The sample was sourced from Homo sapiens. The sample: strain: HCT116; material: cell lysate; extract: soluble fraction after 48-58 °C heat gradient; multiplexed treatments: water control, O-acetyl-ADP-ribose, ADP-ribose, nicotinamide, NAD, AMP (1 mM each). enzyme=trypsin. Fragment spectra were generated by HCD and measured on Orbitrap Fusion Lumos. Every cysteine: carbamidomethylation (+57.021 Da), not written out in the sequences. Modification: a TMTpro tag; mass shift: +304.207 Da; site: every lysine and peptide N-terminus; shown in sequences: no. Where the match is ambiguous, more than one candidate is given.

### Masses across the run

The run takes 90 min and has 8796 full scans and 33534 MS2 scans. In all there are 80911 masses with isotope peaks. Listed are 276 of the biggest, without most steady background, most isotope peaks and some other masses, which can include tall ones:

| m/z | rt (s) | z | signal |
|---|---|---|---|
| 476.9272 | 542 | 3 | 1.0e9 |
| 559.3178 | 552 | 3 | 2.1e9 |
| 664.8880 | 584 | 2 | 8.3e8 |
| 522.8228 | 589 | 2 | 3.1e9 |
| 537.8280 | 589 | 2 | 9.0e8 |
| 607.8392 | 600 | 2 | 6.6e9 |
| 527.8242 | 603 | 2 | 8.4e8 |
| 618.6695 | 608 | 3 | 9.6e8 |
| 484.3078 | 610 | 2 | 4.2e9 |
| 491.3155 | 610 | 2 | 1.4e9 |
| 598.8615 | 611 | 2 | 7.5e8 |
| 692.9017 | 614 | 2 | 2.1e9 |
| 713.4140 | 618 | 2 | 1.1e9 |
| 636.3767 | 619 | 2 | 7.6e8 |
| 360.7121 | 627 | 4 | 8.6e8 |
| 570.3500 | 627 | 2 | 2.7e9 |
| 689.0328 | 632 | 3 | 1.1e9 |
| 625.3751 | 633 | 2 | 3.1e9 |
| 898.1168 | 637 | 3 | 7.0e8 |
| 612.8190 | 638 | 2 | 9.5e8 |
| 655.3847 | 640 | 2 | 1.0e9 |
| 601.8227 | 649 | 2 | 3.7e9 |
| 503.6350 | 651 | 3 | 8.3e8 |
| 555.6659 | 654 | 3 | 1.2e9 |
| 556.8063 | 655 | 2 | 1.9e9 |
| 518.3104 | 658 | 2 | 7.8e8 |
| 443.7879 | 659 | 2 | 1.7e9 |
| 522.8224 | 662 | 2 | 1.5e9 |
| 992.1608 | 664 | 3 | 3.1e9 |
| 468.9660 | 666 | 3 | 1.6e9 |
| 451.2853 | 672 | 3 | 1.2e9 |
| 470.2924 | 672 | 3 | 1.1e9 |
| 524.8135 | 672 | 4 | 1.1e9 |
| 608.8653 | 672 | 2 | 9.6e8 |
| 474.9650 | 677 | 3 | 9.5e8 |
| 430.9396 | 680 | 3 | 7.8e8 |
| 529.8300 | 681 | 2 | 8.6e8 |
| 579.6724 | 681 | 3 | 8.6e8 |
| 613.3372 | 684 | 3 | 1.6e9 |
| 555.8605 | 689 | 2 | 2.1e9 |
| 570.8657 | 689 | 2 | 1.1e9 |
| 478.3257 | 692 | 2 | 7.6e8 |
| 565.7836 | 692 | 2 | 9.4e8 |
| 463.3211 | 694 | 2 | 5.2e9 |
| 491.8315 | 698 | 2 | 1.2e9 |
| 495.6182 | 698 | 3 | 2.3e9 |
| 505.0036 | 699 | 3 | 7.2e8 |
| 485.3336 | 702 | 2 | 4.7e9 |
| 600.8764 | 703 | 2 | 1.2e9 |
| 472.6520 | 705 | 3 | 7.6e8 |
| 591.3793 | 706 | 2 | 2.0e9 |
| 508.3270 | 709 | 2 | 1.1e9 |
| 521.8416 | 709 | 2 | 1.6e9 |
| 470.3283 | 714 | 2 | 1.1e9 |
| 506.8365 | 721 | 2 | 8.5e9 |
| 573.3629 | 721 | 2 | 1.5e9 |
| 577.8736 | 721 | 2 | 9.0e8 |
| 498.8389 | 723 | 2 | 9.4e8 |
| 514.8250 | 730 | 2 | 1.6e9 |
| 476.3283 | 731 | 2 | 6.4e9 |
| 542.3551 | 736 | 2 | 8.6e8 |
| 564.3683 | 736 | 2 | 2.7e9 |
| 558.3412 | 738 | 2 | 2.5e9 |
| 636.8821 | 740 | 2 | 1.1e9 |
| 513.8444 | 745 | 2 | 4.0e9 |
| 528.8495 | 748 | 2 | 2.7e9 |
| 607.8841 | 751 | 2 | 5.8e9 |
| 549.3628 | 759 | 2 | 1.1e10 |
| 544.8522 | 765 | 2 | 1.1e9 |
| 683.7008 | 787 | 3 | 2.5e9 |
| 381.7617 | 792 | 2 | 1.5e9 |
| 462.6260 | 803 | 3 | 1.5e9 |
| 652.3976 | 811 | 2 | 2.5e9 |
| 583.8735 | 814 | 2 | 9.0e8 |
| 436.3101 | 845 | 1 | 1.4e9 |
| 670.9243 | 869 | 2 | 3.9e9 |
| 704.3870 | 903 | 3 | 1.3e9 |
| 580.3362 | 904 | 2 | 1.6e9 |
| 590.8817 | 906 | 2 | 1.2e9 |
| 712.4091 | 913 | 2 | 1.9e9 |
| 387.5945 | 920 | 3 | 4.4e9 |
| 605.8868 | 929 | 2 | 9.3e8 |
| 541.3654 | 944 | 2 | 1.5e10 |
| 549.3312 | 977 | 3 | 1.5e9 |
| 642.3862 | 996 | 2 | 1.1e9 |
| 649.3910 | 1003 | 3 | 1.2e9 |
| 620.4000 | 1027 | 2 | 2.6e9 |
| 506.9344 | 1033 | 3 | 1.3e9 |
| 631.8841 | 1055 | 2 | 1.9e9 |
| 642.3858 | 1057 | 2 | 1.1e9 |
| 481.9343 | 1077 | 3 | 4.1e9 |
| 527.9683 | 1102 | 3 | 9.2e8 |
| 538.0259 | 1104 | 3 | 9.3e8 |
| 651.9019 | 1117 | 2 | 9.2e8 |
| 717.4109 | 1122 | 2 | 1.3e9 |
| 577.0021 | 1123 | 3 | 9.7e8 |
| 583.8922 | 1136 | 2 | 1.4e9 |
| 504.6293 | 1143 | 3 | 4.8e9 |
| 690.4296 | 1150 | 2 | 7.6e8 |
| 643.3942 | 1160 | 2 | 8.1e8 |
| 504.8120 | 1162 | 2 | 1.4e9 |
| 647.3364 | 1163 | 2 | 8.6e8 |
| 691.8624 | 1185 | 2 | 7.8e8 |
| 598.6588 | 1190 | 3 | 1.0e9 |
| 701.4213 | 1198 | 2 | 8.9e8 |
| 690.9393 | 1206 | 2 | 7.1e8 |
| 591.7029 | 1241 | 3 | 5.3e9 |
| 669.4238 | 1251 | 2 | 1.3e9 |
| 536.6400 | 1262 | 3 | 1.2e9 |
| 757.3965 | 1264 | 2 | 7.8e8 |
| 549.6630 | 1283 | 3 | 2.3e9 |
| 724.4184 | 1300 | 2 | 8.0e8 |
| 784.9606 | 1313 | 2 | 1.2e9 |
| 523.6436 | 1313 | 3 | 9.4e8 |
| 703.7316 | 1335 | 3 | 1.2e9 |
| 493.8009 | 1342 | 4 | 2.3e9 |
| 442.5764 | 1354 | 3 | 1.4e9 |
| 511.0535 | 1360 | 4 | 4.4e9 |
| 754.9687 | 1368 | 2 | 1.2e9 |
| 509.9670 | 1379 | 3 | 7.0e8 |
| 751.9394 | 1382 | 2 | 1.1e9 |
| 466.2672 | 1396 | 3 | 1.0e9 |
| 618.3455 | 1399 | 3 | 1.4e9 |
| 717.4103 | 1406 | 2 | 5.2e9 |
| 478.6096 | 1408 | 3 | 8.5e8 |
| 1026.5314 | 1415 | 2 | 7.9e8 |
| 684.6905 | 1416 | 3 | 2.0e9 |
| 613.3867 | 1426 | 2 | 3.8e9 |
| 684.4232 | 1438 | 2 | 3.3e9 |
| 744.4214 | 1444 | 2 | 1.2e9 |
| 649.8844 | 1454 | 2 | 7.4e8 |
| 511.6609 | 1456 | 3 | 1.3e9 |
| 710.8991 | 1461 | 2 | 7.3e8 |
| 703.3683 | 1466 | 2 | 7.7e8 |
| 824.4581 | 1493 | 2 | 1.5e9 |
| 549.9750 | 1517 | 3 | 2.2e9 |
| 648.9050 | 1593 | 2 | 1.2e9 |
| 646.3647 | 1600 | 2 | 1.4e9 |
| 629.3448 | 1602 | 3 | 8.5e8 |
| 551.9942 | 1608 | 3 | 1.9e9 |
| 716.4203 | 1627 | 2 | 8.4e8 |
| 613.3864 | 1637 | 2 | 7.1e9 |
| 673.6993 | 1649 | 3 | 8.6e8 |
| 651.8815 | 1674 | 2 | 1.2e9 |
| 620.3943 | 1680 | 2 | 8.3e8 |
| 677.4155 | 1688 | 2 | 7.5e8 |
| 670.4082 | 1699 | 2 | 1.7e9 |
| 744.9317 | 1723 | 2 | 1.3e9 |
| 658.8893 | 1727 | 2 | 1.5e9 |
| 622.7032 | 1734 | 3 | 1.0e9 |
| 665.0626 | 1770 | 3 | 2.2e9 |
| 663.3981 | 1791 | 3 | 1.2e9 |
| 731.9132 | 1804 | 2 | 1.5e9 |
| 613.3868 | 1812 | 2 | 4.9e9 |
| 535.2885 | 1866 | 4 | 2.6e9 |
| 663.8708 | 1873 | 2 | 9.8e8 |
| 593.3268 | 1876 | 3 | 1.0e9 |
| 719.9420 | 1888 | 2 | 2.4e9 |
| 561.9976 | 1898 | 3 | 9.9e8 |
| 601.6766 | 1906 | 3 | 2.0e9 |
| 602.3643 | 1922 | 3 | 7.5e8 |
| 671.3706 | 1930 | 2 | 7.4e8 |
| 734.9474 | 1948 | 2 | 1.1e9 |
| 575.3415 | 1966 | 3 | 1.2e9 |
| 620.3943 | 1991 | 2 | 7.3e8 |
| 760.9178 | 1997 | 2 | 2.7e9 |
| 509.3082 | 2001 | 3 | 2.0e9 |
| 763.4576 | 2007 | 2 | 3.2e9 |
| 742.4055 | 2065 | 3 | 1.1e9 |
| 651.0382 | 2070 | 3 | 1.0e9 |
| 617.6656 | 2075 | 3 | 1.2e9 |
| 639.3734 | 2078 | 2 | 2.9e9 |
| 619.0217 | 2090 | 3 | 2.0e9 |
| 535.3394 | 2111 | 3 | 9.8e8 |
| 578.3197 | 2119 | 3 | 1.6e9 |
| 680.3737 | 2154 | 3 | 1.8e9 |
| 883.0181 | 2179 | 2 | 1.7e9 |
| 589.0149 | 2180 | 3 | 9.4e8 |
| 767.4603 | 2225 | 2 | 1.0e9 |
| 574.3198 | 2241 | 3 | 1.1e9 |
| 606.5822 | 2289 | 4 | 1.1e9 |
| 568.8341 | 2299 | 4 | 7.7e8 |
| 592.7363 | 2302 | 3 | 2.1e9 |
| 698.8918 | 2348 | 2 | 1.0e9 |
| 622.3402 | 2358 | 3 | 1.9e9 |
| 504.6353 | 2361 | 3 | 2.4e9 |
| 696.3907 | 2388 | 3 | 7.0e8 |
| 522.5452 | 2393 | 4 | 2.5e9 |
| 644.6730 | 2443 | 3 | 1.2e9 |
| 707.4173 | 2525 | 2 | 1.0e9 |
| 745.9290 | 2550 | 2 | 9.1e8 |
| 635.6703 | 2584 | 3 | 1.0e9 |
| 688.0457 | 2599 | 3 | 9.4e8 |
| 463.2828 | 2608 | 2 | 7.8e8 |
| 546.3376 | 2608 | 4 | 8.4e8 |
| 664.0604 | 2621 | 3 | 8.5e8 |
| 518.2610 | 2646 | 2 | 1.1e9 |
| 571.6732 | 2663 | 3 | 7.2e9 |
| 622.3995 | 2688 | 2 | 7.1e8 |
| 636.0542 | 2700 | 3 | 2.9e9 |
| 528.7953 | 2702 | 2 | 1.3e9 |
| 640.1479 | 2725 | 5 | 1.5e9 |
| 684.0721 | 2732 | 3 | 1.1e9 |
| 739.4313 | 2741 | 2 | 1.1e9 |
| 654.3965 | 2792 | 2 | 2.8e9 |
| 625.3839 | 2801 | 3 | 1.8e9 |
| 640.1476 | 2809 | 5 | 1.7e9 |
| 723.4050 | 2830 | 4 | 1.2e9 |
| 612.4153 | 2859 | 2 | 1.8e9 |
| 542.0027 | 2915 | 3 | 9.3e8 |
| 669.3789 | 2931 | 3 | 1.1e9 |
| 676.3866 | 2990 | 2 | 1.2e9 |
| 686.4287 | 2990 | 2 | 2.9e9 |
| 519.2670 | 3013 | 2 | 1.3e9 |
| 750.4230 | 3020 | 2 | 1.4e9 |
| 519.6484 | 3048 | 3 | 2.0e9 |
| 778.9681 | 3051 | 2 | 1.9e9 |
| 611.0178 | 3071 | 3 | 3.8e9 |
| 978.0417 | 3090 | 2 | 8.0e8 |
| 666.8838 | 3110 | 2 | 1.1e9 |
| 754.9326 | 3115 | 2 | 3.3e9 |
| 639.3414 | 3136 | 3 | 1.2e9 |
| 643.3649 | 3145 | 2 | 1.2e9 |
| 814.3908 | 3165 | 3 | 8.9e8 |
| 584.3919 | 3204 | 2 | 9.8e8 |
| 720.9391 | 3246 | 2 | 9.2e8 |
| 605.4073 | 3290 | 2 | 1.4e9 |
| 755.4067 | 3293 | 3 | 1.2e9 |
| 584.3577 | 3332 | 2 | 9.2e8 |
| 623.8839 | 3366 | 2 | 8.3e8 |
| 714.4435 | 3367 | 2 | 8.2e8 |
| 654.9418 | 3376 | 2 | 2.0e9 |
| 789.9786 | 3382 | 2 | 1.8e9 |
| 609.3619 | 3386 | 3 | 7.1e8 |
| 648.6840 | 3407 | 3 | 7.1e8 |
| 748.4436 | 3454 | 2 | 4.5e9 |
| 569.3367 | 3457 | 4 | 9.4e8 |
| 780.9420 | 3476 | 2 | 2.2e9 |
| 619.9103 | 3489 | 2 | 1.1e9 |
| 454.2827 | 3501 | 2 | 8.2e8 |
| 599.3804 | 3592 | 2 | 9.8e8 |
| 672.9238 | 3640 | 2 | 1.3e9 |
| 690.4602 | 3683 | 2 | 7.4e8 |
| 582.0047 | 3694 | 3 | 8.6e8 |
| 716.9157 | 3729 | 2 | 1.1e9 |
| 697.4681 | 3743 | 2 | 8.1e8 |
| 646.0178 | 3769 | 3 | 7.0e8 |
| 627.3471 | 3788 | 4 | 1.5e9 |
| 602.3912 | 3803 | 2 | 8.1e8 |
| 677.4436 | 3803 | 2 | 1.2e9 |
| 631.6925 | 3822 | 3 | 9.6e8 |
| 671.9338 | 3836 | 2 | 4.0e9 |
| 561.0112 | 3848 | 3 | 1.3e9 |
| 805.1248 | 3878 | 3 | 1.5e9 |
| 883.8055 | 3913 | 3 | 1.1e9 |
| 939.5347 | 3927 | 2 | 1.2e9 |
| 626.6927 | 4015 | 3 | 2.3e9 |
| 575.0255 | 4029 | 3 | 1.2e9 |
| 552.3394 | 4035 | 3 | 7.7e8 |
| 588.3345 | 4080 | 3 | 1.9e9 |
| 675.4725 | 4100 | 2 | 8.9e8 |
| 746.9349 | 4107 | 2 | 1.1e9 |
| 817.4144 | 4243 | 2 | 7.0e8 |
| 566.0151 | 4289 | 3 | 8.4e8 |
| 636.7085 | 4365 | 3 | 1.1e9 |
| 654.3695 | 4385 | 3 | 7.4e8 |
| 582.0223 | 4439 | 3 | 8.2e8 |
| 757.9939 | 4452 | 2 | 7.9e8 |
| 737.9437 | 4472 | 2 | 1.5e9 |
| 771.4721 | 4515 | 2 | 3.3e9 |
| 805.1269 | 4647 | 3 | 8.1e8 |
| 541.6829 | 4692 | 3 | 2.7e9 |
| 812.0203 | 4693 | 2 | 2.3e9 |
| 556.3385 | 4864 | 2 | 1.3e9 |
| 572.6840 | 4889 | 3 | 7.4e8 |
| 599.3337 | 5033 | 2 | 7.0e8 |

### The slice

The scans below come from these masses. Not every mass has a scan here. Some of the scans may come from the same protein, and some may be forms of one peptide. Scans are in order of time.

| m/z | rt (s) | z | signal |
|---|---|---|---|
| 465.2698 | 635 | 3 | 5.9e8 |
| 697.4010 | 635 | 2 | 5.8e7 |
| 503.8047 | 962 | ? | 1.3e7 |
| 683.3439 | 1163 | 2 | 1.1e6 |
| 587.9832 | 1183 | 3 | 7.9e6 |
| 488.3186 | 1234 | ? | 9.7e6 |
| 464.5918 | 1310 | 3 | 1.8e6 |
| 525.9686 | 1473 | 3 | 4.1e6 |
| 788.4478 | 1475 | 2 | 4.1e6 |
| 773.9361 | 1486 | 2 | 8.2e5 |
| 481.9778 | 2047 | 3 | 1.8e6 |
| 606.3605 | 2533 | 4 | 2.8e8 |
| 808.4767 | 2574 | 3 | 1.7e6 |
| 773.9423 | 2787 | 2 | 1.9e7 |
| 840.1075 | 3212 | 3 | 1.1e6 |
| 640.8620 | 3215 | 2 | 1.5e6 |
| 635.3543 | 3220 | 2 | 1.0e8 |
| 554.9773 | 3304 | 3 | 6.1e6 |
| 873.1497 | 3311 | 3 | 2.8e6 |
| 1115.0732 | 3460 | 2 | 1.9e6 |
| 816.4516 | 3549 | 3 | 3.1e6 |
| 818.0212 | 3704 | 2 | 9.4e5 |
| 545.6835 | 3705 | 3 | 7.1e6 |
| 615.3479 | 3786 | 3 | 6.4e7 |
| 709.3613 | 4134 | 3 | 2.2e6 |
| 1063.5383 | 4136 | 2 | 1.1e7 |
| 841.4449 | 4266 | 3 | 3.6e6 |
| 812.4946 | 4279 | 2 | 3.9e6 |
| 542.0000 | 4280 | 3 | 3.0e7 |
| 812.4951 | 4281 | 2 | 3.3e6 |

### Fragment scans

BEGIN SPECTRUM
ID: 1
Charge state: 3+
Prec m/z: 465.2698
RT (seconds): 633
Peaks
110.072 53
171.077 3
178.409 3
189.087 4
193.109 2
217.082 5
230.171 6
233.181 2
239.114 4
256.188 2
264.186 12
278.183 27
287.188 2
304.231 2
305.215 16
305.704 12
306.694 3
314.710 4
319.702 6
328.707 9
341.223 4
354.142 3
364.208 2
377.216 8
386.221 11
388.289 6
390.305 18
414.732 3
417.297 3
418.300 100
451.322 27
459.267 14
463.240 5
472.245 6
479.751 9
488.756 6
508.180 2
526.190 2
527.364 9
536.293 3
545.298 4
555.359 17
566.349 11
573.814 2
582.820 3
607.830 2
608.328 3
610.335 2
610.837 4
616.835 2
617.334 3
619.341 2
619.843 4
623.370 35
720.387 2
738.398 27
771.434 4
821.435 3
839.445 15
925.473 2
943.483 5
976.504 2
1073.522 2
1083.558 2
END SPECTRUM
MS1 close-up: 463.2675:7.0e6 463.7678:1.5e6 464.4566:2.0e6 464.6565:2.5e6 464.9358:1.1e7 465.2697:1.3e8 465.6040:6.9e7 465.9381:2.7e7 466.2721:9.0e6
Annotated peaks: 451.322: y1, 566.349: y2, 623.370: y3, 738.398: y4, 839.445: y5, 976.504: y6, 488.756: y6++, 418.300: b1, 555.359: b2, 278.183: b2++, 328.707: b3++, 771.434: b4, 386.221: b4++, 414.732: b5++, 943.483: b6, 472.245: b6++, 720.387: y4-H2O, 821.435: y5-H2O, 479.751: y6-H2O++, 319.702: b3-H2O++, 377.216: b4-H2O++, 925.473: b6-H2O, 463.240: b6-H2O++, 390.305: a1, 527.364: a2, 459.267: p-H2O+++, 189.087: int(TD-CO), 217.082: int(TD), 239.114: int(HT), 354.142: int(HTD), 110.072: imm(H), 305.215: tag ion
Best candidate: LHTDGDK
ID confidence: 99%
Protein: Complement component 1 Q subcomponent-binding protein, mitochondrial (C1QBP, Q07021)

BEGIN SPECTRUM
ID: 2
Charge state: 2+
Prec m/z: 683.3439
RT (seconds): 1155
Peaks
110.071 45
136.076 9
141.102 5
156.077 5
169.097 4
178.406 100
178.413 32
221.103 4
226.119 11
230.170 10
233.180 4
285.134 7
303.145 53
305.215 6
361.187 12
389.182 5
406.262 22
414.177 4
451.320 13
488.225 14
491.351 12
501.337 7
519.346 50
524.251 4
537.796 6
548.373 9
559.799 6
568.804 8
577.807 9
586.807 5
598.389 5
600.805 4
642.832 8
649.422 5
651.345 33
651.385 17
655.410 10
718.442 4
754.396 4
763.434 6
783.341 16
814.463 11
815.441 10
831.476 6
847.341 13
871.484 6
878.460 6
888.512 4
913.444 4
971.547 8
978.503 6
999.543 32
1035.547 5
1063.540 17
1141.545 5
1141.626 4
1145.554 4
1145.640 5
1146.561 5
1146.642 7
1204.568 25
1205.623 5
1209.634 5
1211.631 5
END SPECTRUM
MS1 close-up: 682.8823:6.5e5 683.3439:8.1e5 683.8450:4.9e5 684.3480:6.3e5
Annotated peaks: 303.145: y2, 488.225: y4, 847.341: y7, 406.262: b1, 519.346: b2, 763.434: b4, 878.460: b5, 1063.540: b7, 600.805: b8++, 285.134: y2-H2O, 414.177: y3-NH3, 783.341: y7-CH4SO, 501.337: b2-H2O, 598.389: b3-H2O, 814.463: b5-CH4SO, 871.484: b6-CH4SO, 999.543: b7-CH4SO, 491.351: a2, 1035.547: a7, 651.345: p-CH4SO++, 110.071: imm(H), 305.215: tag ion
Best candidate: TIPM[Oxidation]DGQHF
ID confidence: 98%
Protein: Aldehyde dehydrogenase X, mitochondrial (ALDH1B1, P30837)

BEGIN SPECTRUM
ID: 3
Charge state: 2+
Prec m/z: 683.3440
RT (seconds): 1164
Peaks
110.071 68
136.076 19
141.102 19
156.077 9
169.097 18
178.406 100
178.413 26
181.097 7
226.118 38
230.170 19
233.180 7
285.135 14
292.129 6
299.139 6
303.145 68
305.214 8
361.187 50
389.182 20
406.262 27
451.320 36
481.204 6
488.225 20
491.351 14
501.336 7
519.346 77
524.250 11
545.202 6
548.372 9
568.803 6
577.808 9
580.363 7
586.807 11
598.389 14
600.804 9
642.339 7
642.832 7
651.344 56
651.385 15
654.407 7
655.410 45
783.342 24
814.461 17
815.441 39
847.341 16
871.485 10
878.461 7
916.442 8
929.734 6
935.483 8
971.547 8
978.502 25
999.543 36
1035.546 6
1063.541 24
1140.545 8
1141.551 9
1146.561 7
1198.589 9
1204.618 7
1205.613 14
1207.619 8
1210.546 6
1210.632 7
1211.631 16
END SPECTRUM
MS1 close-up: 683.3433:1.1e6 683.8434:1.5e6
Same precursor as scan 2 and at about the same time. Shared peaks include that scan's b1, b2, b5, b7, b8++, y2, y4 and y7.
Annotated peaks: 303.145: y2, 488.225: y4, 847.341: y7, 406.262: b1, 519.346: b2, 878.461: b5, 935.483: b6, 1063.541: b7, 600.804: b8++, 285.135: y2-H2O, 783.342: y7-CH4SO, 501.336: b2-H2O, 598.389: b3-H2O, 814.461: b5-CH4SO, 871.485: b6-CH4SO, 999.543: b7-CH4SO, 491.351: a2, 1035.546: a7, 651.344: p-CH4SO++, 545.202: int(PM[Oxidation]DGQ), 110.071: imm(H), 305.214: tag ion
Best candidate: TIPM[Oxidation]DGQHF
ID confidence: 98%
Protein: Aldehyde dehydrogenase X, mitochondrial (ALDH1B1, P30837)

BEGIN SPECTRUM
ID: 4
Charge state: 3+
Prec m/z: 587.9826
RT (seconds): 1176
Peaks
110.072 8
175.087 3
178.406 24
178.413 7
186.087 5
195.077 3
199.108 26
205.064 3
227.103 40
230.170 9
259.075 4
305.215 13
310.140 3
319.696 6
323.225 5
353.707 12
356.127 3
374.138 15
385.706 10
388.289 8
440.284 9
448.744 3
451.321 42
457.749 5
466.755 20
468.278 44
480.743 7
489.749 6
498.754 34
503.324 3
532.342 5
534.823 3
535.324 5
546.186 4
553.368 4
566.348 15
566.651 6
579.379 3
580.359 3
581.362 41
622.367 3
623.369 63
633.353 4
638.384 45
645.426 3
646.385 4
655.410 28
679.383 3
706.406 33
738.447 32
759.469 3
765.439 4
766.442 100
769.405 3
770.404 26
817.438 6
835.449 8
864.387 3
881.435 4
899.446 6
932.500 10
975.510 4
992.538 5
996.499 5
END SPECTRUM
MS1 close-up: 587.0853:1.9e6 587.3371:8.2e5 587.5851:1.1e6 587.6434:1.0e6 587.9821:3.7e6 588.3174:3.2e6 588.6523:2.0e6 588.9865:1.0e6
Annotated peaks: 451.321: y1, 566.348: y2, 623.369: y3, 770.404: y4, 385.706: y4++, 899.446: y5, 996.499: y6, 498.754: y6++, 468.278: b1, 581.362: b2, 638.384: b3, 766.442: b4, 992.538: b6, 706.406: y4-CH4SO, 353.707: y4-CH4SO++, 835.449: y5-CH4SO, 881.435: y5-H2O, 932.500: y6-CH4SO, 466.755: y6-CH4SO++, 489.749: y6-H2O++, 975.510: b6-NH3, 440.284: a1, 553.368: a2, 738.447: a4, 566.651: p-CH4SO+++, 186.087: int(GQ), 199.108: int(PE-CO), 205.064: int(M[Oxidation]G), 227.103: int(PE), 356.127: int(PEM[Oxidation]-H2O), 374.138: int(PEM[Oxidation]), 546.186: int(PEM[Oxidation]GD), 305.215: tag ion
Best candidate: YLGQPEM[Oxidation]GDK
ID confidence: 99%
Protein: Mediator of RNA polymerase II transcription subunit 18 (MED18, Q9BUE0)

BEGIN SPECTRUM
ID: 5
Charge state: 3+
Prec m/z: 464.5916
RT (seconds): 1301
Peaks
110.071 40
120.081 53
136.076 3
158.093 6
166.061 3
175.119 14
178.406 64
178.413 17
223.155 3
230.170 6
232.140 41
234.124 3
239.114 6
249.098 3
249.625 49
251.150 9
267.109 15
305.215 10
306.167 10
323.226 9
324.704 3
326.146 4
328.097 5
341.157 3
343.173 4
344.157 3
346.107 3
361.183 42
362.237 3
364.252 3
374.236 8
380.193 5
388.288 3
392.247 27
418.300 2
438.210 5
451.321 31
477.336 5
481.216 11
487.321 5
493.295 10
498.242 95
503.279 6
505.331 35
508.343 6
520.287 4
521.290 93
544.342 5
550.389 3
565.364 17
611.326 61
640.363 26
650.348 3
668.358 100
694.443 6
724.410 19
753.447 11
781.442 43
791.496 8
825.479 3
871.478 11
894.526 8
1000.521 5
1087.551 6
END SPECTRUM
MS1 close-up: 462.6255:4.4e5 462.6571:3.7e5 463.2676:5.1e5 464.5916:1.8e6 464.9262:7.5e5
Annotated peaks: 175.119: y1, 232.140: y2, 361.183: y3, 498.242: y4, 249.625: y4++, 611.326: y5, 306.167: y5++, 724.410: y6, 871.478: y7, 1000.521: y8, 392.247: b1, 521.290: b2, 668.358: b3, 781.442: b4, 894.526: b5, 158.093: y1-NH3, 343.173: y3-H2O, 344.157: y3-NH3, 481.216: y4-NH3, 503.279: b2-H2O, 650.348: b3-H2O, 364.252: a1, 493.295: a2, 640.363: a3, 753.447: a4, 223.155: int(LH-CO), 239.114: int(HE-CO), 249.098: int(HE-H2O), 251.150: int(LH), 267.109: int(HE), 380.193: int(LHE), 110.071: imm(H), 120.081: imm(F), 305.215: tag ion
Best candidate: SEFLLHEGR
ID confidence: 99%
Protein: AT-rich interactive domain-containing protein 1B (ARID1B, Q8NFD5)

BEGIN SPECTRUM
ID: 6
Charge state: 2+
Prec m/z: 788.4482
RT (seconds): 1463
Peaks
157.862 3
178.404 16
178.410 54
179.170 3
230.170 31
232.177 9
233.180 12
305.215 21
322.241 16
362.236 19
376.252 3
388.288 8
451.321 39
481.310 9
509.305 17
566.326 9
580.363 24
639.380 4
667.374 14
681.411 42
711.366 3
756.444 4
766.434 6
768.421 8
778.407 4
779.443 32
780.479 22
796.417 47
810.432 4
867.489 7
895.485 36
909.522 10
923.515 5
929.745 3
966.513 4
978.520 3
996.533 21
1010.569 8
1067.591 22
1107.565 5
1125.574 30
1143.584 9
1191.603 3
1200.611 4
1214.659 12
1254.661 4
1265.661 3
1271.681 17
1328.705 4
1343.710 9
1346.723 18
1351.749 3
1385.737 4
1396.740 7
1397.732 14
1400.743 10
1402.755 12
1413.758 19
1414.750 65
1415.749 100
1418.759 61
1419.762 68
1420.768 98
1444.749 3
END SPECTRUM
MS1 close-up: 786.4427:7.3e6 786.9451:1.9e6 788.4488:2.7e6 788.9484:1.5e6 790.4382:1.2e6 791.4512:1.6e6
Annotated peaks: 451.321: y1, 580.363: y2, 681.411: y3, 780.479: y4, 909.522: y5, 1010.569: y6, 1067.591: y7, 1214.659: y8, 362.236: b1, 509.305: b2, 566.326: b3, 667.374: b4, 796.417: b5, 895.485: b6, 996.533: b7, 1125.574: b8, 778.407: b5-H2O, 978.520: b7-H2O, 1107.565: b8-H2O, 481.310: a2, 639.380: a4, 768.421: a5, 867.489: a6, 779.443: p-H2O++, 305.215: tag ion
Best candidate: GFGTEVTEK
ID confidence: 99%
Protein: Ethanolamine kinase 1 (ETNK1, Q9HBU6)

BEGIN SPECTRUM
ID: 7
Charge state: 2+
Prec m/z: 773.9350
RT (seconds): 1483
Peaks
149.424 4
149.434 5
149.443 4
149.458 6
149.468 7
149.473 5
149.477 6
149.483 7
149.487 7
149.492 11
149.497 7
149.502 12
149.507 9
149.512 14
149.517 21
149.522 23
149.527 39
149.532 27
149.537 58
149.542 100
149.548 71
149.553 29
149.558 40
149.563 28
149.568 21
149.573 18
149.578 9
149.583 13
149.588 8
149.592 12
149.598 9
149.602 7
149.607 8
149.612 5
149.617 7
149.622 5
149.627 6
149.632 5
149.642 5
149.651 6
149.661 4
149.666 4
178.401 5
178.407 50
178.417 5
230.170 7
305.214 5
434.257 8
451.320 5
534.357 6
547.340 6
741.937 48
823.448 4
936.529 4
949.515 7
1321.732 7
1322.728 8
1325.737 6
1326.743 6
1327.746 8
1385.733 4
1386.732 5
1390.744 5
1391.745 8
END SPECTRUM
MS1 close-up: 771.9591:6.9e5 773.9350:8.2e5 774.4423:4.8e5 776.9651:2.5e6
Annotated peaks: 451.320: y1, 434.257: b1, 547.340: b2, 949.515: b6, 534.357: y2-CH4SO, 823.448: y5-CH4SO, 936.529: y6-CH4SO, 741.937: p-CH4SO++, 305.214: tag ion
Best candidate: ELLSSDM[Oxidation]K
ID confidence: 65%
Next best: ELEAEGYK [25%]
The evidence is split between these peptides.
Protein: Ribosomal oxygenase 2 (RIOX2, Q8IUF8), if the peptide is right

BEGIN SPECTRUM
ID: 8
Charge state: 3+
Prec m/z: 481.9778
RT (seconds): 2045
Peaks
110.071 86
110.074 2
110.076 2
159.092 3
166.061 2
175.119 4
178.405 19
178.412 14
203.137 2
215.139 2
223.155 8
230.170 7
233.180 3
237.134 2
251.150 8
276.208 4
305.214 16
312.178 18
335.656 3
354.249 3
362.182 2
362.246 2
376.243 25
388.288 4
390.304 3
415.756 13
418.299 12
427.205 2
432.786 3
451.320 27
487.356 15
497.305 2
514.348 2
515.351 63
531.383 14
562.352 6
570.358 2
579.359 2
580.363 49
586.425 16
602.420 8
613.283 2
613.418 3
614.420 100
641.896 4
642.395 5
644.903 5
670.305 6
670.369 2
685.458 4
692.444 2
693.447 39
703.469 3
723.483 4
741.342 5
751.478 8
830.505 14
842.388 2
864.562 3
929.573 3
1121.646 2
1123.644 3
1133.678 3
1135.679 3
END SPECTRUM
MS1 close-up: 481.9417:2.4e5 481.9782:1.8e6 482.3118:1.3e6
Annotated peaks: 451.320: y1, 580.363: y2, 693.447: y3, 830.505: y4, 415.756: y4++, 929.573: y5, 515.351: b2, 614.420: b3, 751.478: b4, 376.243: b4++, 864.562: b5, 432.786: b5++, 497.305: b6++, 562.352: y2-H2O, 487.356: a2, 586.425: a3, 723.483: a4, 223.155: int(HL-CO), 237.134: int(VH), 251.150: int(HL), 110.071: imm(H), 305.214: tag ion
Best candidate: PLVHLEK
ID confidence: 98%
Protein: Mediator of RNA polymerase II transcription subunit 18 (MED18, Q9BUE0)

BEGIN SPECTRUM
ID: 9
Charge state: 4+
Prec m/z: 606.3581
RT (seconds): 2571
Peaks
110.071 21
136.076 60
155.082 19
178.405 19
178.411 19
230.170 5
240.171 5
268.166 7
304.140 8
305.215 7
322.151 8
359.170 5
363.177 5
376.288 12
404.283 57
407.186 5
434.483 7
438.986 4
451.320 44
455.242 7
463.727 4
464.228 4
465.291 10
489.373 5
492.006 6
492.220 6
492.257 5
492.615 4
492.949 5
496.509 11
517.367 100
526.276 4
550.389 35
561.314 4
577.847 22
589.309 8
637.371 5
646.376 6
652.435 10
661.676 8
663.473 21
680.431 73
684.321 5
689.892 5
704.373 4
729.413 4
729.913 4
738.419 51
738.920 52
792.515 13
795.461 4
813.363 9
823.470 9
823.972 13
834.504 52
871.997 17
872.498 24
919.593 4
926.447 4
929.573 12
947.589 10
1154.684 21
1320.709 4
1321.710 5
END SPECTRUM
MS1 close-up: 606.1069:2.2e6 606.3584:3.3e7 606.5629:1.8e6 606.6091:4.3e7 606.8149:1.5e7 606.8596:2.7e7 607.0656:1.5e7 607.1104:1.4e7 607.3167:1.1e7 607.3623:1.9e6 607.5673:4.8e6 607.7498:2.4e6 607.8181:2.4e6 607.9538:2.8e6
Annotated peaks: 451.320: y1, 550.389: y2, 663.473: y3, 792.515: y4, 929.573: y5, 465.291: y5++, 1154.684: y7, 577.847: y7++, 646.376: y8++, 689.892: y9++, 738.419: y10++, 492.615: y10+++, 823.470: y12++, 871.997: y13++, 404.283: b1, 517.367: b2, 680.431: b3, 834.504: b5, 947.589: b6, 637.371: y8-H2O++, 729.413: y10-H2O++, 729.913: y10-NH3++, 738.920: b11-NH3++, 376.288: a1, 489.373: a2, 652.435: a3, 919.593: a6, 155.082: int(PG), 268.166: int(PGL), 304.140: int(PSH-H2O), 322.151: int(PSH), 363.177: int(HPQ), 492.220: int(PQHE), 589.309: int(PGLPSH), 684.321: int(PSHPQH), 704.373: int(PQHELV), 110.071: imm(H), 136.076: imm(Y), 305.215: tag ion, 492.949: y10+++ iso1, 823.972: y12++ iso1, 872.498: y13++ iso1
Best candidate: VIYPGLPSHPQHELVK
ID confidence: 99%
Protein: Cystathionine gamma-lyase (CTH, P32929)

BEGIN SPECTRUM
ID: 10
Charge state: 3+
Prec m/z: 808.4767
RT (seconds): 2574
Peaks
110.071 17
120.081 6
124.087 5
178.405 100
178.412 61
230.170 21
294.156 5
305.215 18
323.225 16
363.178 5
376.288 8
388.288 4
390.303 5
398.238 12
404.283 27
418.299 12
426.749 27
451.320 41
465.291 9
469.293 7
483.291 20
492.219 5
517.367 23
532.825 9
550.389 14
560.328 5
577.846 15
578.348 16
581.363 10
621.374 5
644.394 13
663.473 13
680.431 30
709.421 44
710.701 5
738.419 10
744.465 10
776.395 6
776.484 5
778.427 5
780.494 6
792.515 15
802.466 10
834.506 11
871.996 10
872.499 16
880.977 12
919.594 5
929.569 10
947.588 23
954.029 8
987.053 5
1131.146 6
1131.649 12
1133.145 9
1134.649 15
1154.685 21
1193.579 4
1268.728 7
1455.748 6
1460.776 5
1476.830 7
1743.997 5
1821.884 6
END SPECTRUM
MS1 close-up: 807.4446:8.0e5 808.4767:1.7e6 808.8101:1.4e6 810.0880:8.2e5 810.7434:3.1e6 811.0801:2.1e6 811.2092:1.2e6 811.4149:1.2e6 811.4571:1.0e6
Annotated peaks: 451.320: y1, 550.389: y2, 663.473: y3, 792.515: y4, 929.569: y5, 465.291: y5++, 1154.685: y7, 577.846: y7++, 738.419: y10++, 871.996: y13++, 404.283: b1, 517.367: b2, 680.431: b3, 834.506: b5, 947.588: b6, 1268.728: b9, 1476.830: b11-NH3, 376.288: a1, 919.594: a6, 802.466: p-NH3+++, 363.178: int(HPQ), 492.219: int(PQHE), 110.071: imm(H), 305.215: tag ion, 578.348: y7++ iso1, 872.499: y13++ iso1
Best candidate: VIYPGLPSHPQHELVK with an M+1 precursor
ID confidence: 99%
Protein: Cystathionine gamma-lyase (CTH, P32929)

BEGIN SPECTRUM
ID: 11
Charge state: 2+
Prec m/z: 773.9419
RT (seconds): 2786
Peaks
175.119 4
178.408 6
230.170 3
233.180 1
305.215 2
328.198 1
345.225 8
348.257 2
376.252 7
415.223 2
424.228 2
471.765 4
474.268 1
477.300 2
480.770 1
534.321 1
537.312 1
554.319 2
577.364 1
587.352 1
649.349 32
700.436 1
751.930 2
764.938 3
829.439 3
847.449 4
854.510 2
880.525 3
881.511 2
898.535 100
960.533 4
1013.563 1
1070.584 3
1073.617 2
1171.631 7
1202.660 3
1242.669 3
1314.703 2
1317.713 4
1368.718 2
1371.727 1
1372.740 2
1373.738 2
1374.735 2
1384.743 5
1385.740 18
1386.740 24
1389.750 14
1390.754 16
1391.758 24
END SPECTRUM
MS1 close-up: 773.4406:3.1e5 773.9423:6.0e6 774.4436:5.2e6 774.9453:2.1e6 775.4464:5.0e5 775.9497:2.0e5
Annotated peaks: 175.119: y1, 345.225: y3, 474.268: y4, 587.352: y5, 700.436: y6, 898.535: y8, 1013.563: y9, 1070.584: y10, 1171.631: y11, 376.252: b1, 477.300: b2, 534.321: b3, 649.349: b4, 847.449: b6, 960.533: b7, 1073.617: b8, 1202.660: b9, 328.198: y3-NH3, 880.525: y8-H2O, 881.511: y8-NH3, 829.439: b6-H2O, 348.257: a1, 764.938: p-H2O++, 554.319: int(PTLLE), 305.215: tag ion
Best candidate: ATGDPTLLELGR
ID confidence: 99%
Protein: ER degradation-enhancing alpha-mannosidase-like protein 2 (EDEM2, Q9BV94)

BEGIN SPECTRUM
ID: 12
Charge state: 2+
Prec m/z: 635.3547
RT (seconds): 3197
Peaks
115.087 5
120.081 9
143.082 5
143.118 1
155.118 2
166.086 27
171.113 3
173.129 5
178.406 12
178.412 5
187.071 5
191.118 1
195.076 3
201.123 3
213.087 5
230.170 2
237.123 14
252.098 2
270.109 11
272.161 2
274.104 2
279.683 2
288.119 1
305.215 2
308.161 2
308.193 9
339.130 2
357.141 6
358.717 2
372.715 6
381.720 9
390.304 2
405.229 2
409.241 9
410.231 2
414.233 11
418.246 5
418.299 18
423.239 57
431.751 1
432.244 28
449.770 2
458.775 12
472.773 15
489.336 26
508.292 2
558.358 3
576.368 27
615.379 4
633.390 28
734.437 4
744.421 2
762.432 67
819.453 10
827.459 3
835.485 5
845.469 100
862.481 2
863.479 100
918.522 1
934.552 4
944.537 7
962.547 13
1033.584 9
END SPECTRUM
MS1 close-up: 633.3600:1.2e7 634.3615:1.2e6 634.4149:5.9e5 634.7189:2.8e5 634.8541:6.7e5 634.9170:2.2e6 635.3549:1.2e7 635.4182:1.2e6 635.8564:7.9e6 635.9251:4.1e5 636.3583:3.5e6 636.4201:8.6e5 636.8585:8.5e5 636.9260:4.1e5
Annotated peaks: none made
Best candidate: none found

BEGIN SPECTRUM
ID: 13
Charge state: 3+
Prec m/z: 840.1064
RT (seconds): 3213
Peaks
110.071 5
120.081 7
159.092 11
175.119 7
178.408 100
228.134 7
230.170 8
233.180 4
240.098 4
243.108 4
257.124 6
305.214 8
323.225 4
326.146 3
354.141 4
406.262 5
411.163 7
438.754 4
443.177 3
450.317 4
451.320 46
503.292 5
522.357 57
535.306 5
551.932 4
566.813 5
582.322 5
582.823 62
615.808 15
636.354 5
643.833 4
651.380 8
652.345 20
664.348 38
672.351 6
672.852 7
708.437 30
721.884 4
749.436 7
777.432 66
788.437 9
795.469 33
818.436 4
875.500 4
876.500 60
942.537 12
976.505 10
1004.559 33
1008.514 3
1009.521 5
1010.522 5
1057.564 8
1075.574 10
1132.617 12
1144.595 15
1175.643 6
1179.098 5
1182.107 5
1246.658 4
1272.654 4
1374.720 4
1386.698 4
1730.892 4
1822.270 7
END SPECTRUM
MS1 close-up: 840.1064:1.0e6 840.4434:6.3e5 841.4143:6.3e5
Annotated peaks: 451.320: y1, 522.357: y2, 708.437: y3, 795.469: y4, 942.537: y5, 1057.564: y6, 1144.595: y7, 1272.654: y9, 1386.698: y10, 406.262: b1, 535.306: b2, 664.348: b3, 777.432: b4, 876.500: b5, 1004.559: b6, 1132.617: b7, 1246.658: b8, 1374.720: b10, 636.354: a3, 749.436: a4, 228.134: int(VQ), 243.108: int(QN), 257.124: int(QQ), 120.081: imm(F), 159.092: imm(W), 305.214: tag ion
Best candidate: TEEIVQQNGASDFSWAK
ID confidence: 99%
Protein: Probable D-lactate dehydrogenase, mitochondrial (LDHD, Q86WU2)

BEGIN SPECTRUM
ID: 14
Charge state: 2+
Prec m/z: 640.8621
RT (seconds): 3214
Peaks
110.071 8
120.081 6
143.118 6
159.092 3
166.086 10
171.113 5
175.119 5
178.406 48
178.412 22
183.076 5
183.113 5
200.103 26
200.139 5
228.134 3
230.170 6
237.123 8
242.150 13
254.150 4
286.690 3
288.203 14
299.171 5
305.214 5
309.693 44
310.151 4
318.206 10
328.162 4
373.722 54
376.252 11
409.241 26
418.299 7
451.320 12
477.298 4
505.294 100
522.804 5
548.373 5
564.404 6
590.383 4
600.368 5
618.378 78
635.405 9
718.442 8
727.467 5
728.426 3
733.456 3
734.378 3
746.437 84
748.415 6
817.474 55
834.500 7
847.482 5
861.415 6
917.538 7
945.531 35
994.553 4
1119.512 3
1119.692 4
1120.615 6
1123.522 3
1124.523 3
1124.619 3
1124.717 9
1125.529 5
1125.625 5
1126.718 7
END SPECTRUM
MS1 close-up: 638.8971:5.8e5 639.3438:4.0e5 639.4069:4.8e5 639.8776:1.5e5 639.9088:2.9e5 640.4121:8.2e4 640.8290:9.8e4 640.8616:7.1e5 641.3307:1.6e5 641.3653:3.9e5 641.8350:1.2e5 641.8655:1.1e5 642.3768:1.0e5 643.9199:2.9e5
Annotated peaks: 166.086: y1, 237.123: y2, 376.252: b1, 505.294: b2, 618.378: b3, 746.437: b4, 817.474: b5, 945.531: b6, 600.368: b3-H2O, 728.426: b4-H2O, 477.298: a2, 590.383: a3, 718.442: a4, 917.538: a6, 143.118: int(VA-CO), 171.113: int(VA), 200.103: int(QA), 200.139: int(QV-CO), 228.134: int(QV), 242.150: int(LQ), 299.171: int(AQV), 328.162: int(QAQ), 120.081: imm(F), 305.214: tag ion
Best candidate: AELQAQVAF
ID confidence: 99%
Protein: Striatin-4 (STRN4, Q9NRL3)

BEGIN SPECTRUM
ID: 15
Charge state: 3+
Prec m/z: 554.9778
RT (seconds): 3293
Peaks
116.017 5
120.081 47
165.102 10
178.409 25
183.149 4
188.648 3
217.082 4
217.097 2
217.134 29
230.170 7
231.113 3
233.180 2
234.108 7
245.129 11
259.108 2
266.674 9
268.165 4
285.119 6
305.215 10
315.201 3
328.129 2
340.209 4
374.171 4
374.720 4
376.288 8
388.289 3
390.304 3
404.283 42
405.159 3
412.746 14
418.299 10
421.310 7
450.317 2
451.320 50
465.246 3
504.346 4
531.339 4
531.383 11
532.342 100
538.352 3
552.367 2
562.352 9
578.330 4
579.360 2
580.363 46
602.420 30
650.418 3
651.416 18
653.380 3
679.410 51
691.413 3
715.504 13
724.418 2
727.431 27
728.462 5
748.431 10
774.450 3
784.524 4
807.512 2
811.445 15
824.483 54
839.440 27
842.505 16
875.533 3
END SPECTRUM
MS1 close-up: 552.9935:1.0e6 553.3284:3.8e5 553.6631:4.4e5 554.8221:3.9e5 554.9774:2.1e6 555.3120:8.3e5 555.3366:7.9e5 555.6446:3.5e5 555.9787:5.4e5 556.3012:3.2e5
Annotated peaks: 451.320: y1, 580.363: y2, 727.431: y3, 824.483: y4, 412.746: y4++, 404.283: b1, 532.342: b2, 679.410: b3, 839.440: b4, 562.352: y2-H2O, 376.288: a1, 504.346: a2, 651.416: a3, 811.445: a4, 217.134: int(PF-CO), 245.129: int(PF), 374.171: int(PFE), 405.159: int(FCP), 120.081: imm(F), 305.215: tag ion
Best candidate: VQFCPFEK
ID confidence: 99%
Protein: Large ribosomal subunit protein mL53 (MRPL53, Q96EL3)

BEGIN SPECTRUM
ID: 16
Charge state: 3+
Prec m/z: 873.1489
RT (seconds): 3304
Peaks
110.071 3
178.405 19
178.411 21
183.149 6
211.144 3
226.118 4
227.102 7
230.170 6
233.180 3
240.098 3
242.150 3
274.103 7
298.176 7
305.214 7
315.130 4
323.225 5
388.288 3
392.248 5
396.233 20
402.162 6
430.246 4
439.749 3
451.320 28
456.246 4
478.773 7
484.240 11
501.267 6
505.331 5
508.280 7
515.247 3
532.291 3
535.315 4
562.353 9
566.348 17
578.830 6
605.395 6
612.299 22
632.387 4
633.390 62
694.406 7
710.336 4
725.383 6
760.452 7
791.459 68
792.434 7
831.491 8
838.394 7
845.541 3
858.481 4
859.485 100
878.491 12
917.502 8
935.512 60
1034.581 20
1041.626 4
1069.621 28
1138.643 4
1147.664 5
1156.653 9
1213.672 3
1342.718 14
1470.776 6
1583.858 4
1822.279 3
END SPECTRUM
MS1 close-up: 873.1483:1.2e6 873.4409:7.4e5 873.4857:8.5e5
Annotated peaks: 451.320: y1, 566.348: y2, 694.406: y3, 791.459: y4, 396.233: y4++, 878.491: y5, 439.749: y5++, 935.512: y6, 1034.581: y7, 1147.664: y8, 392.248: b1, 505.331: b2, 562.353: b3, 633.390: b4, 859.485: b6, 1069.621: b8, 1156.653: b9, 1213.672: b10, 1342.718: b11, 1470.776: b12, 1583.858: b13, 917.502: y6-H2O, 1138.643: b9-H2O, 605.395: a4, 831.491: a6, 1041.626: a8, 183.149: int(PL-CO), 211.144: int(PL), 226.118: int(PQ), 227.102: int(PE), 242.150: int(QL), 274.103: int(SGE), 298.176: int(PLS), 315.130: int(GEQ), 402.162: int(SGEQ), 484.240: int(PLSGE), 612.299: int(PLSGEQ), 305.214: tag ion
Best candidate: SLGAPEPLSGEQLVGSPQDK
ID confidence: 99%
Protein: DNA excision repair protein ERCC-6-like (ERCC6L, Q2NKX8)

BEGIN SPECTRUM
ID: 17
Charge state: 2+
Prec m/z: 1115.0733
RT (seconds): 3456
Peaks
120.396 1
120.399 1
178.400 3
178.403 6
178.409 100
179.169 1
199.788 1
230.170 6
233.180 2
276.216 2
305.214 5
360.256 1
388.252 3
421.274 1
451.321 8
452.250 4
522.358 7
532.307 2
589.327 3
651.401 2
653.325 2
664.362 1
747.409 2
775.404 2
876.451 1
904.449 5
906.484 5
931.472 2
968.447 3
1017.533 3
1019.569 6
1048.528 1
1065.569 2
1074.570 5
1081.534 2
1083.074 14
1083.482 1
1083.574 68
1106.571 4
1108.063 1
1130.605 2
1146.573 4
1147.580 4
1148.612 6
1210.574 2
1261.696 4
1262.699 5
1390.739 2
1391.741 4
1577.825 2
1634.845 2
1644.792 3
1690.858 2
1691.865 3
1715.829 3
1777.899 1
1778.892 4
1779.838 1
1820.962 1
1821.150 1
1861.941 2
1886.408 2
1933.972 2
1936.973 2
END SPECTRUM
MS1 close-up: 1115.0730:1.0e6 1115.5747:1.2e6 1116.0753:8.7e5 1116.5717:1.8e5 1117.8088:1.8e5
Annotated peaks: 451.321: y1, 522.358: y2, 651.401: y3, 906.484: y6, 1019.569: y7, 1148.612: y8, 1261.696: y9, 1390.739: y10, 1690.858: y13, 1777.899: y14, 452.250: b1, 653.325: b4, 968.447: b6, 1081.534: b7, 1210.574: b8, 1130.605: y8-H2O, 532.307: b3-CH4SO, 589.327: b4-CH4SO, 775.404: b5-CH4SO, 904.449: b6-CH4SO, 1017.533: b7-CH4SO, 1146.573: b8-CH4SO, 1083.074: p-CH4SO++, 305.214: tag ion, 1147.580: b8-CH4SO iso1, 1262.699: y9 iso1, 1391.741: y10 iso1, 1691.865: y13 iso1
Best candidate: M[Oxidation]SGGWELELN[Ammonia-loss]GTEAK
ID confidence: 70%
Next best: another sequence or form [30%]
Protein: Complement component 1 Q subcomponent-binding protein, mitochondrial (C1QBP, Q07021), if the peptide is right

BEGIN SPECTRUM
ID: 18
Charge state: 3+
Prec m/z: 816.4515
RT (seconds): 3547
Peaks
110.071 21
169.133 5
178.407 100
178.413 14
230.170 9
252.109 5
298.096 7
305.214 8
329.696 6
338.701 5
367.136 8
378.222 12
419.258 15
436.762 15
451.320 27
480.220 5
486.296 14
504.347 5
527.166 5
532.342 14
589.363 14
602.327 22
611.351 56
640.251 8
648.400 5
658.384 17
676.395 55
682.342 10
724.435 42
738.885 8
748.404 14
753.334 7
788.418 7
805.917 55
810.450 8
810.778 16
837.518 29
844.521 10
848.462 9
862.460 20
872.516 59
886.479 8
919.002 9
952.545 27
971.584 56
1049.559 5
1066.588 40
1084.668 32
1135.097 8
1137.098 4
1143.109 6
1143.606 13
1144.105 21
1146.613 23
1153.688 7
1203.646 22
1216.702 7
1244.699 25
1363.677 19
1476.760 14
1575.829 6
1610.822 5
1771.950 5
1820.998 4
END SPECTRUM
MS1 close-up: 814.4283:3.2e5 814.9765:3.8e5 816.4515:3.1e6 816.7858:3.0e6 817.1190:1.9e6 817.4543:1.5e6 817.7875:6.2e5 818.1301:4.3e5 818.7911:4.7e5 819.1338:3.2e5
Annotated peaks: 451.320: y1, 611.351: y2, 724.435: y3, 837.518: y4, 952.545: y5, 1066.588: y6, 1203.646: y7, 602.327: y7++, 1363.677: y8, 682.342: y8++, 1476.760: y9, 738.885: y9++, 1575.829: y10, 788.418: y10++, 1771.950: y12, 886.479: y12++, 419.258: b1, 532.342: b2, 589.363: b3, 676.395: b4, 872.516: b6, 971.584: b7, 1084.668: b8, 1244.699: b9, 748.404: b11++, 1610.822: b12, 805.917: b12++, 862.460: b13++, 919.002: b14++, 1049.559: y6-NH3, 658.384: b4-H2O, 504.347: a2, 648.400: a4, 844.521: a6, 1216.702: a9, 810.450: p-H2O+++, 810.778: p-NH3+++, 252.109: int(HN), 298.096: int(CH), 367.136: int(HND), 480.220: int(HNDL), 527.166: int(CHND), 110.071: imm(H), 305.214: tag ion
Best candidate: NLGSPVVLCHNDLLCK
ID confidence: 99%
Protein: Ethanolamine kinase 1 (ETNK1, Q9HBU6)

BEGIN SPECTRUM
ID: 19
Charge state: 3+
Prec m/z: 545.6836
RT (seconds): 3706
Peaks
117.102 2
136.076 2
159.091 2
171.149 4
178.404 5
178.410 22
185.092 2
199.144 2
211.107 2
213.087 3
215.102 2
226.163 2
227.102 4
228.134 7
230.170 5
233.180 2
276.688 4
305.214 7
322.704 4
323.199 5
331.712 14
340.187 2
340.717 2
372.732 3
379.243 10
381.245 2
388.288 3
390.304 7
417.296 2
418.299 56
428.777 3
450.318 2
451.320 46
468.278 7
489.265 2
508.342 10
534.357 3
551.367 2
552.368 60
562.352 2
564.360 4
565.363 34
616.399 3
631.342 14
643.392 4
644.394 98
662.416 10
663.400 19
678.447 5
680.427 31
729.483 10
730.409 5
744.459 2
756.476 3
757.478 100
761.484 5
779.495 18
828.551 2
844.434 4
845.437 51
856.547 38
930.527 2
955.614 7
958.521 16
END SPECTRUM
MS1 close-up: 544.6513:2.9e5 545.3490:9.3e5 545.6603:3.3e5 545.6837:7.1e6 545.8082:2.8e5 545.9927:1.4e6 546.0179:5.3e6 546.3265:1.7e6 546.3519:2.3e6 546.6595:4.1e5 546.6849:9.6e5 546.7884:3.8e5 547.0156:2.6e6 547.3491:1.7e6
Annotated peaks: 451.320: y1, 226.163: y1++, 552.368: y2, 276.688: y2++, 680.427: y3, 340.717: y3++, 779.495: y4, 418.299: b1, 644.394: b3, 757.478: b4, 856.547: b5, 955.614: b6, 534.357: y2-H2O, 662.416: y3-H2O, 663.400: y3-NH3, 331.712: y3-H2O++, 761.484: y4-H2O, 381.245: y4-H2O++, 390.304: a1, 616.399: a3, 729.483: a4, 828.551: a5, 171.149: int(VV-CO), 199.144: int(VV), 227.102: int(PE), 228.134: int(VQ), 340.187: int(PEI), 305.214: tag ion
Best candidate: LPEIVVQTK
ID confidence: 99%
Protein: Probable D-lactate dehydrogenase, mitochondrial (LDHD, Q86WU2)

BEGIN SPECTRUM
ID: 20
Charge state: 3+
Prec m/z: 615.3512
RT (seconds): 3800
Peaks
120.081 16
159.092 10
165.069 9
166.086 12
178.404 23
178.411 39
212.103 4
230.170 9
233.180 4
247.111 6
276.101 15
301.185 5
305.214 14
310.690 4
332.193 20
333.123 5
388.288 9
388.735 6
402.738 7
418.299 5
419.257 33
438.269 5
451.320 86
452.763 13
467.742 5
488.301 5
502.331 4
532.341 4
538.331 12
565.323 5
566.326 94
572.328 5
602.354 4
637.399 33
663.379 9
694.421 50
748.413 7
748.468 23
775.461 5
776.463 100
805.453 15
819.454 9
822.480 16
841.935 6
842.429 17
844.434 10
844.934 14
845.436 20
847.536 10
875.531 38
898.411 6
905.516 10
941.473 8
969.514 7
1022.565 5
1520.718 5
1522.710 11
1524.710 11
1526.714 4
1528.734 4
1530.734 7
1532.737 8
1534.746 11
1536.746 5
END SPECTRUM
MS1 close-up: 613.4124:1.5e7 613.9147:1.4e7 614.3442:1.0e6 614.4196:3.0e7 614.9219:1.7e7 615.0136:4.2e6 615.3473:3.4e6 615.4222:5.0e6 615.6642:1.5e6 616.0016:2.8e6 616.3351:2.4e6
Annotated peaks: 451.320: y1, 637.399: y2, 694.421: y3, 822.480: y4, 969.514: y5, 419.257: b1, 566.326: b2, 663.379: b3, 776.463: b4, 875.531: b5, 1022.565: b6, 310.690: y2-NH3++, 805.453: y4-NH3, 905.516: y5-CH4SO, 538.331: a2, 748.468: a4, 847.536: a5, 247.111: int(VM[Oxidation]), 276.101: int(M[Oxidation]Q), 333.123: int(M[Oxidation]QG), 120.081: imm(F), 159.092: imm(W), 305.214: tag ion
Best candidate: NFPLVM[Oxidation]QGWK
ID confidence: 99%
Protein: Aldehyde dehydrogenase X, mitochondrial (ALDH1B1, P30837)

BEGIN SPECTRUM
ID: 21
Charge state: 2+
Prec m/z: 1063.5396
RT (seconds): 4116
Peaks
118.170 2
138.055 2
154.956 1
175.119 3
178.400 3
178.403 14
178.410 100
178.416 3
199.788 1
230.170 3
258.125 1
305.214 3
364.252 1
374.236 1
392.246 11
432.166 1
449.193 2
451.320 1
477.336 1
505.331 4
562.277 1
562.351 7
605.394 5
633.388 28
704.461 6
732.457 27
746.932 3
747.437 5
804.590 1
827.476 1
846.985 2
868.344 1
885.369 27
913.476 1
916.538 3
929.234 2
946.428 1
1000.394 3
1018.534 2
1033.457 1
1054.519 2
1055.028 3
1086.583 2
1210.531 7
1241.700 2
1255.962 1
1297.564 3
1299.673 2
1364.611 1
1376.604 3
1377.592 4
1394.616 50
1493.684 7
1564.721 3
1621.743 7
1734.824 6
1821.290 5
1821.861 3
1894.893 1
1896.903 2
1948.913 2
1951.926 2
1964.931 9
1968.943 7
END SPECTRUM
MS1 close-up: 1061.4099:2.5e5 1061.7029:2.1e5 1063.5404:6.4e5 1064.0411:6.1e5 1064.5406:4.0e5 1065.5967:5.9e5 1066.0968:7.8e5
Annotated peaks: 175.119: y1, 449.193: y3, 562.277: y4, 885.369: y6, 1000.394: y7, 1210.531: y9, 1297.564: y10, 1394.616: y11, 1493.684: y12, 1564.721: y13, 1621.743: y14, 1734.824: y15, 392.246: b1, 505.331: b2, 562.351: b3, 633.388: b4, 732.457: b5, 916.538: b7, 1241.700: b10, 432.166: y3-NH3, 868.344: y6-NH3, 1376.604: y11-H2O, 1377.592: y11-NH3, 364.252: a1, 477.336: a2, 605.394: a4, 704.461: a5, 1055.028: p-NH3++, 305.214: tag ion
Best candidate: SLGAVPSPIDCYLCNR
ID confidence: 99%
Protein: Cystathionine gamma-lyase (CTH, P32929)

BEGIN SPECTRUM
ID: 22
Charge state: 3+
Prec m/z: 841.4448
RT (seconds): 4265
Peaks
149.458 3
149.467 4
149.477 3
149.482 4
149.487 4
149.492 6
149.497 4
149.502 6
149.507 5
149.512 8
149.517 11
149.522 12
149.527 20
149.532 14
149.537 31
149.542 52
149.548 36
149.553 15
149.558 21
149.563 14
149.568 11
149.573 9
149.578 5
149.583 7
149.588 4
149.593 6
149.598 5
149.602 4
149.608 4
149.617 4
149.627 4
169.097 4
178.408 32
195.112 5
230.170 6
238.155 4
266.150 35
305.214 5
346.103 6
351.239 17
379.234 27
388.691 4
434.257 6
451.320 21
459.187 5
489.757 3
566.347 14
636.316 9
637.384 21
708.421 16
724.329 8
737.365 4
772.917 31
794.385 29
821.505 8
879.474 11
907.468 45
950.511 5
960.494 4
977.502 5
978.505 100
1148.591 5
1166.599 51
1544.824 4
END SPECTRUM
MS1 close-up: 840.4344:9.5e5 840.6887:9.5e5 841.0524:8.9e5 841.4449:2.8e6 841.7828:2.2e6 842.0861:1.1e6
Annotated peaks: none made
Best candidate: none found

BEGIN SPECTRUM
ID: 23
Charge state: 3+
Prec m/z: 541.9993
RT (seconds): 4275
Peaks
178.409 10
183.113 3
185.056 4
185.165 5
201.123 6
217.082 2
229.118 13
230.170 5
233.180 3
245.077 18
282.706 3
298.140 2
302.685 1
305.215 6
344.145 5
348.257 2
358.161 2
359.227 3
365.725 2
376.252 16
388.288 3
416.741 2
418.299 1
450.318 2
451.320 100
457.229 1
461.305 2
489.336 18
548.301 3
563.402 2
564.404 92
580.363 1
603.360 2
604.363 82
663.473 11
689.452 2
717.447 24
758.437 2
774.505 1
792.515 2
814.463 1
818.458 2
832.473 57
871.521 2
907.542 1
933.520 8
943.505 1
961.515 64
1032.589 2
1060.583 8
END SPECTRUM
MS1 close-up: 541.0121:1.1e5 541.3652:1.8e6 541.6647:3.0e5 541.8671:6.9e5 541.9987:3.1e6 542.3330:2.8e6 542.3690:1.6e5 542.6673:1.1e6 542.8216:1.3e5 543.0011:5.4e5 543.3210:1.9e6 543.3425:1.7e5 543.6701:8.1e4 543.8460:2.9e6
Annotated peaks: 451.320: y1, 564.404: y2, 282.706: y2++, 663.473: y3, 792.515: y4, 907.542: y5, 376.252: b1, 489.336: b2, 604.363: b3, 717.447: b4, 832.473: b5, 961.515: b6, 1060.583: b7, 774.505: y4-H2O, 814.463: b5-H2O, 943.505: b6-H2O, 348.257: a1, 689.452: a4, 933.520: a6, 1032.589: a7, 201.123: int(LD-CO), 217.082: int(DE-CO), 229.118: int(LD), 245.077: int(DE), 344.145: int(DLD), 358.161: int(LDE), 457.229: int(LDLD), 305.215: tag ion
Best candidate: ALDLDEVIK
ID confidence: 99%
Protein: Aldehyde dehydrogenase X, mitochondrial (ALDH1B1, P30837)

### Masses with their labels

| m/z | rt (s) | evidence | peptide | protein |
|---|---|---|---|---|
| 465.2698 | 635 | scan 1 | LHTDGDK | C1QBP |
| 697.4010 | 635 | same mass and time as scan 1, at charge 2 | LHTDGDK | C1QBP |
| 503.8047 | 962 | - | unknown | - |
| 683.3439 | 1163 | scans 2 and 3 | TIPM[Oxidation]DGQHF | ALDH1B1 |
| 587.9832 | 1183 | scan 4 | YLGQPEM[Oxidation]GDK | MED18 |
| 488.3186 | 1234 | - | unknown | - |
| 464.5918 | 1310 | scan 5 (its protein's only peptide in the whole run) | SEFLLHEGR | ARID1B (rests on one peptide) |
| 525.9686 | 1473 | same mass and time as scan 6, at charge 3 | GFGTEVTEK | ETNK1 |
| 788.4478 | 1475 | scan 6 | GFGTEVTEK | ETNK1 |
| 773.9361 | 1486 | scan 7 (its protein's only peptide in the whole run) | ELLSSDM[Oxidation]K (uncertain) | RIOX2, if the peptide is right (rests on one peptide) |
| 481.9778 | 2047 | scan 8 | PLVHLEK | MED18 |
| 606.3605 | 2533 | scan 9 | VIYPGLPSHPQHELVK | CTH |
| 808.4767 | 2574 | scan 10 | VIYPGLPSHPQHELVK with an M+1 precursor | CTH |
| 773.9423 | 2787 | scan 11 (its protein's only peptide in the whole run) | ATGDPTLLELGR | EDEM2 (rests on one peptide) |
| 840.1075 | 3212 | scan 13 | TEEIVQQNGASDFSWAK | LDHD |
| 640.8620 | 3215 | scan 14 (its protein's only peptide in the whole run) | AELQAQVAF | STRN4 (rests on one peptide) |
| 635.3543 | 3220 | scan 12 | unknown | - |
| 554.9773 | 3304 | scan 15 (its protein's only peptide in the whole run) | VQFCPFEK | MRPL53 (rests on one peptide) |
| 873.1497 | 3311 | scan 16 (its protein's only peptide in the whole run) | SLGAPEPLSGEQLVGSPQDK | ERCC6L (rests on one peptide) |
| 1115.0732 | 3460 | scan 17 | M[Oxidation]SGGWELELN[Ammonia-loss]GTEAK (uncertain) | C1QBP, if the peptide is right |
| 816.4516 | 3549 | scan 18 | NLGSPVVLCHNDLLCK | ETNK1 |
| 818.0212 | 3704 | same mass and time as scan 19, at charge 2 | LPEIVVQTK | LDHD |
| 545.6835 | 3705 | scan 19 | LPEIVVQTK | LDHD |
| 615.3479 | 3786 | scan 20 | NFPLVM[Oxidation]QGWK | ALDH1B1 |
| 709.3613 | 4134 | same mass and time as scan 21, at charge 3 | SLGAVPSPIDCYLCNR | CTH |
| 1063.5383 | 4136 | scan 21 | SLGAVPSPIDCYLCNR | CTH |
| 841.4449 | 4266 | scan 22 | unknown | - |
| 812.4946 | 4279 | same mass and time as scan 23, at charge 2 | ALDLDEVIK | ALDH1B1 |
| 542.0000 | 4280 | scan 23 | ALDLDEVIK | ALDH1B1 |
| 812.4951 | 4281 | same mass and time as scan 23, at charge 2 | ALDLDEVIK | ALDH1B1 |

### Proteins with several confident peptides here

- Scans 2, 3, 20 and 23: 3 peptides of Aldehyde dehydrogenase X, mitochondrial (ALDH1B1, P30837). These scans cover residues 136-144, 160-168 and 186-195 of its 517 residues.
- Scans 4 and 8: 2 peptides of Mediator of RNA polymerase II transcription subunit 18 (MED18, Q9BUE0). These scans cover residues 87-96 and 195-201 of its 208 residues.
- Scans 6 and 18: 2 peptides of Ethanolamine kinase 1 (ETNK1, Q9HBU6). These scans cover residues 299-314 and 382-390 of its 452 residues.
- Scans 9, 10 and 21: 2 peptides of Cystathionine gamma-lyase (CTH, P32929). These scans cover residues 242-257 and 289-304 of its 405 residues.
- Scans 13 and 19: 2 peptides of Probable D-lactate dehydrogenase, mitochondrial (LDHD, Q86WU2). These scans cover residues 342-358 and 398-406 of its 507 residues.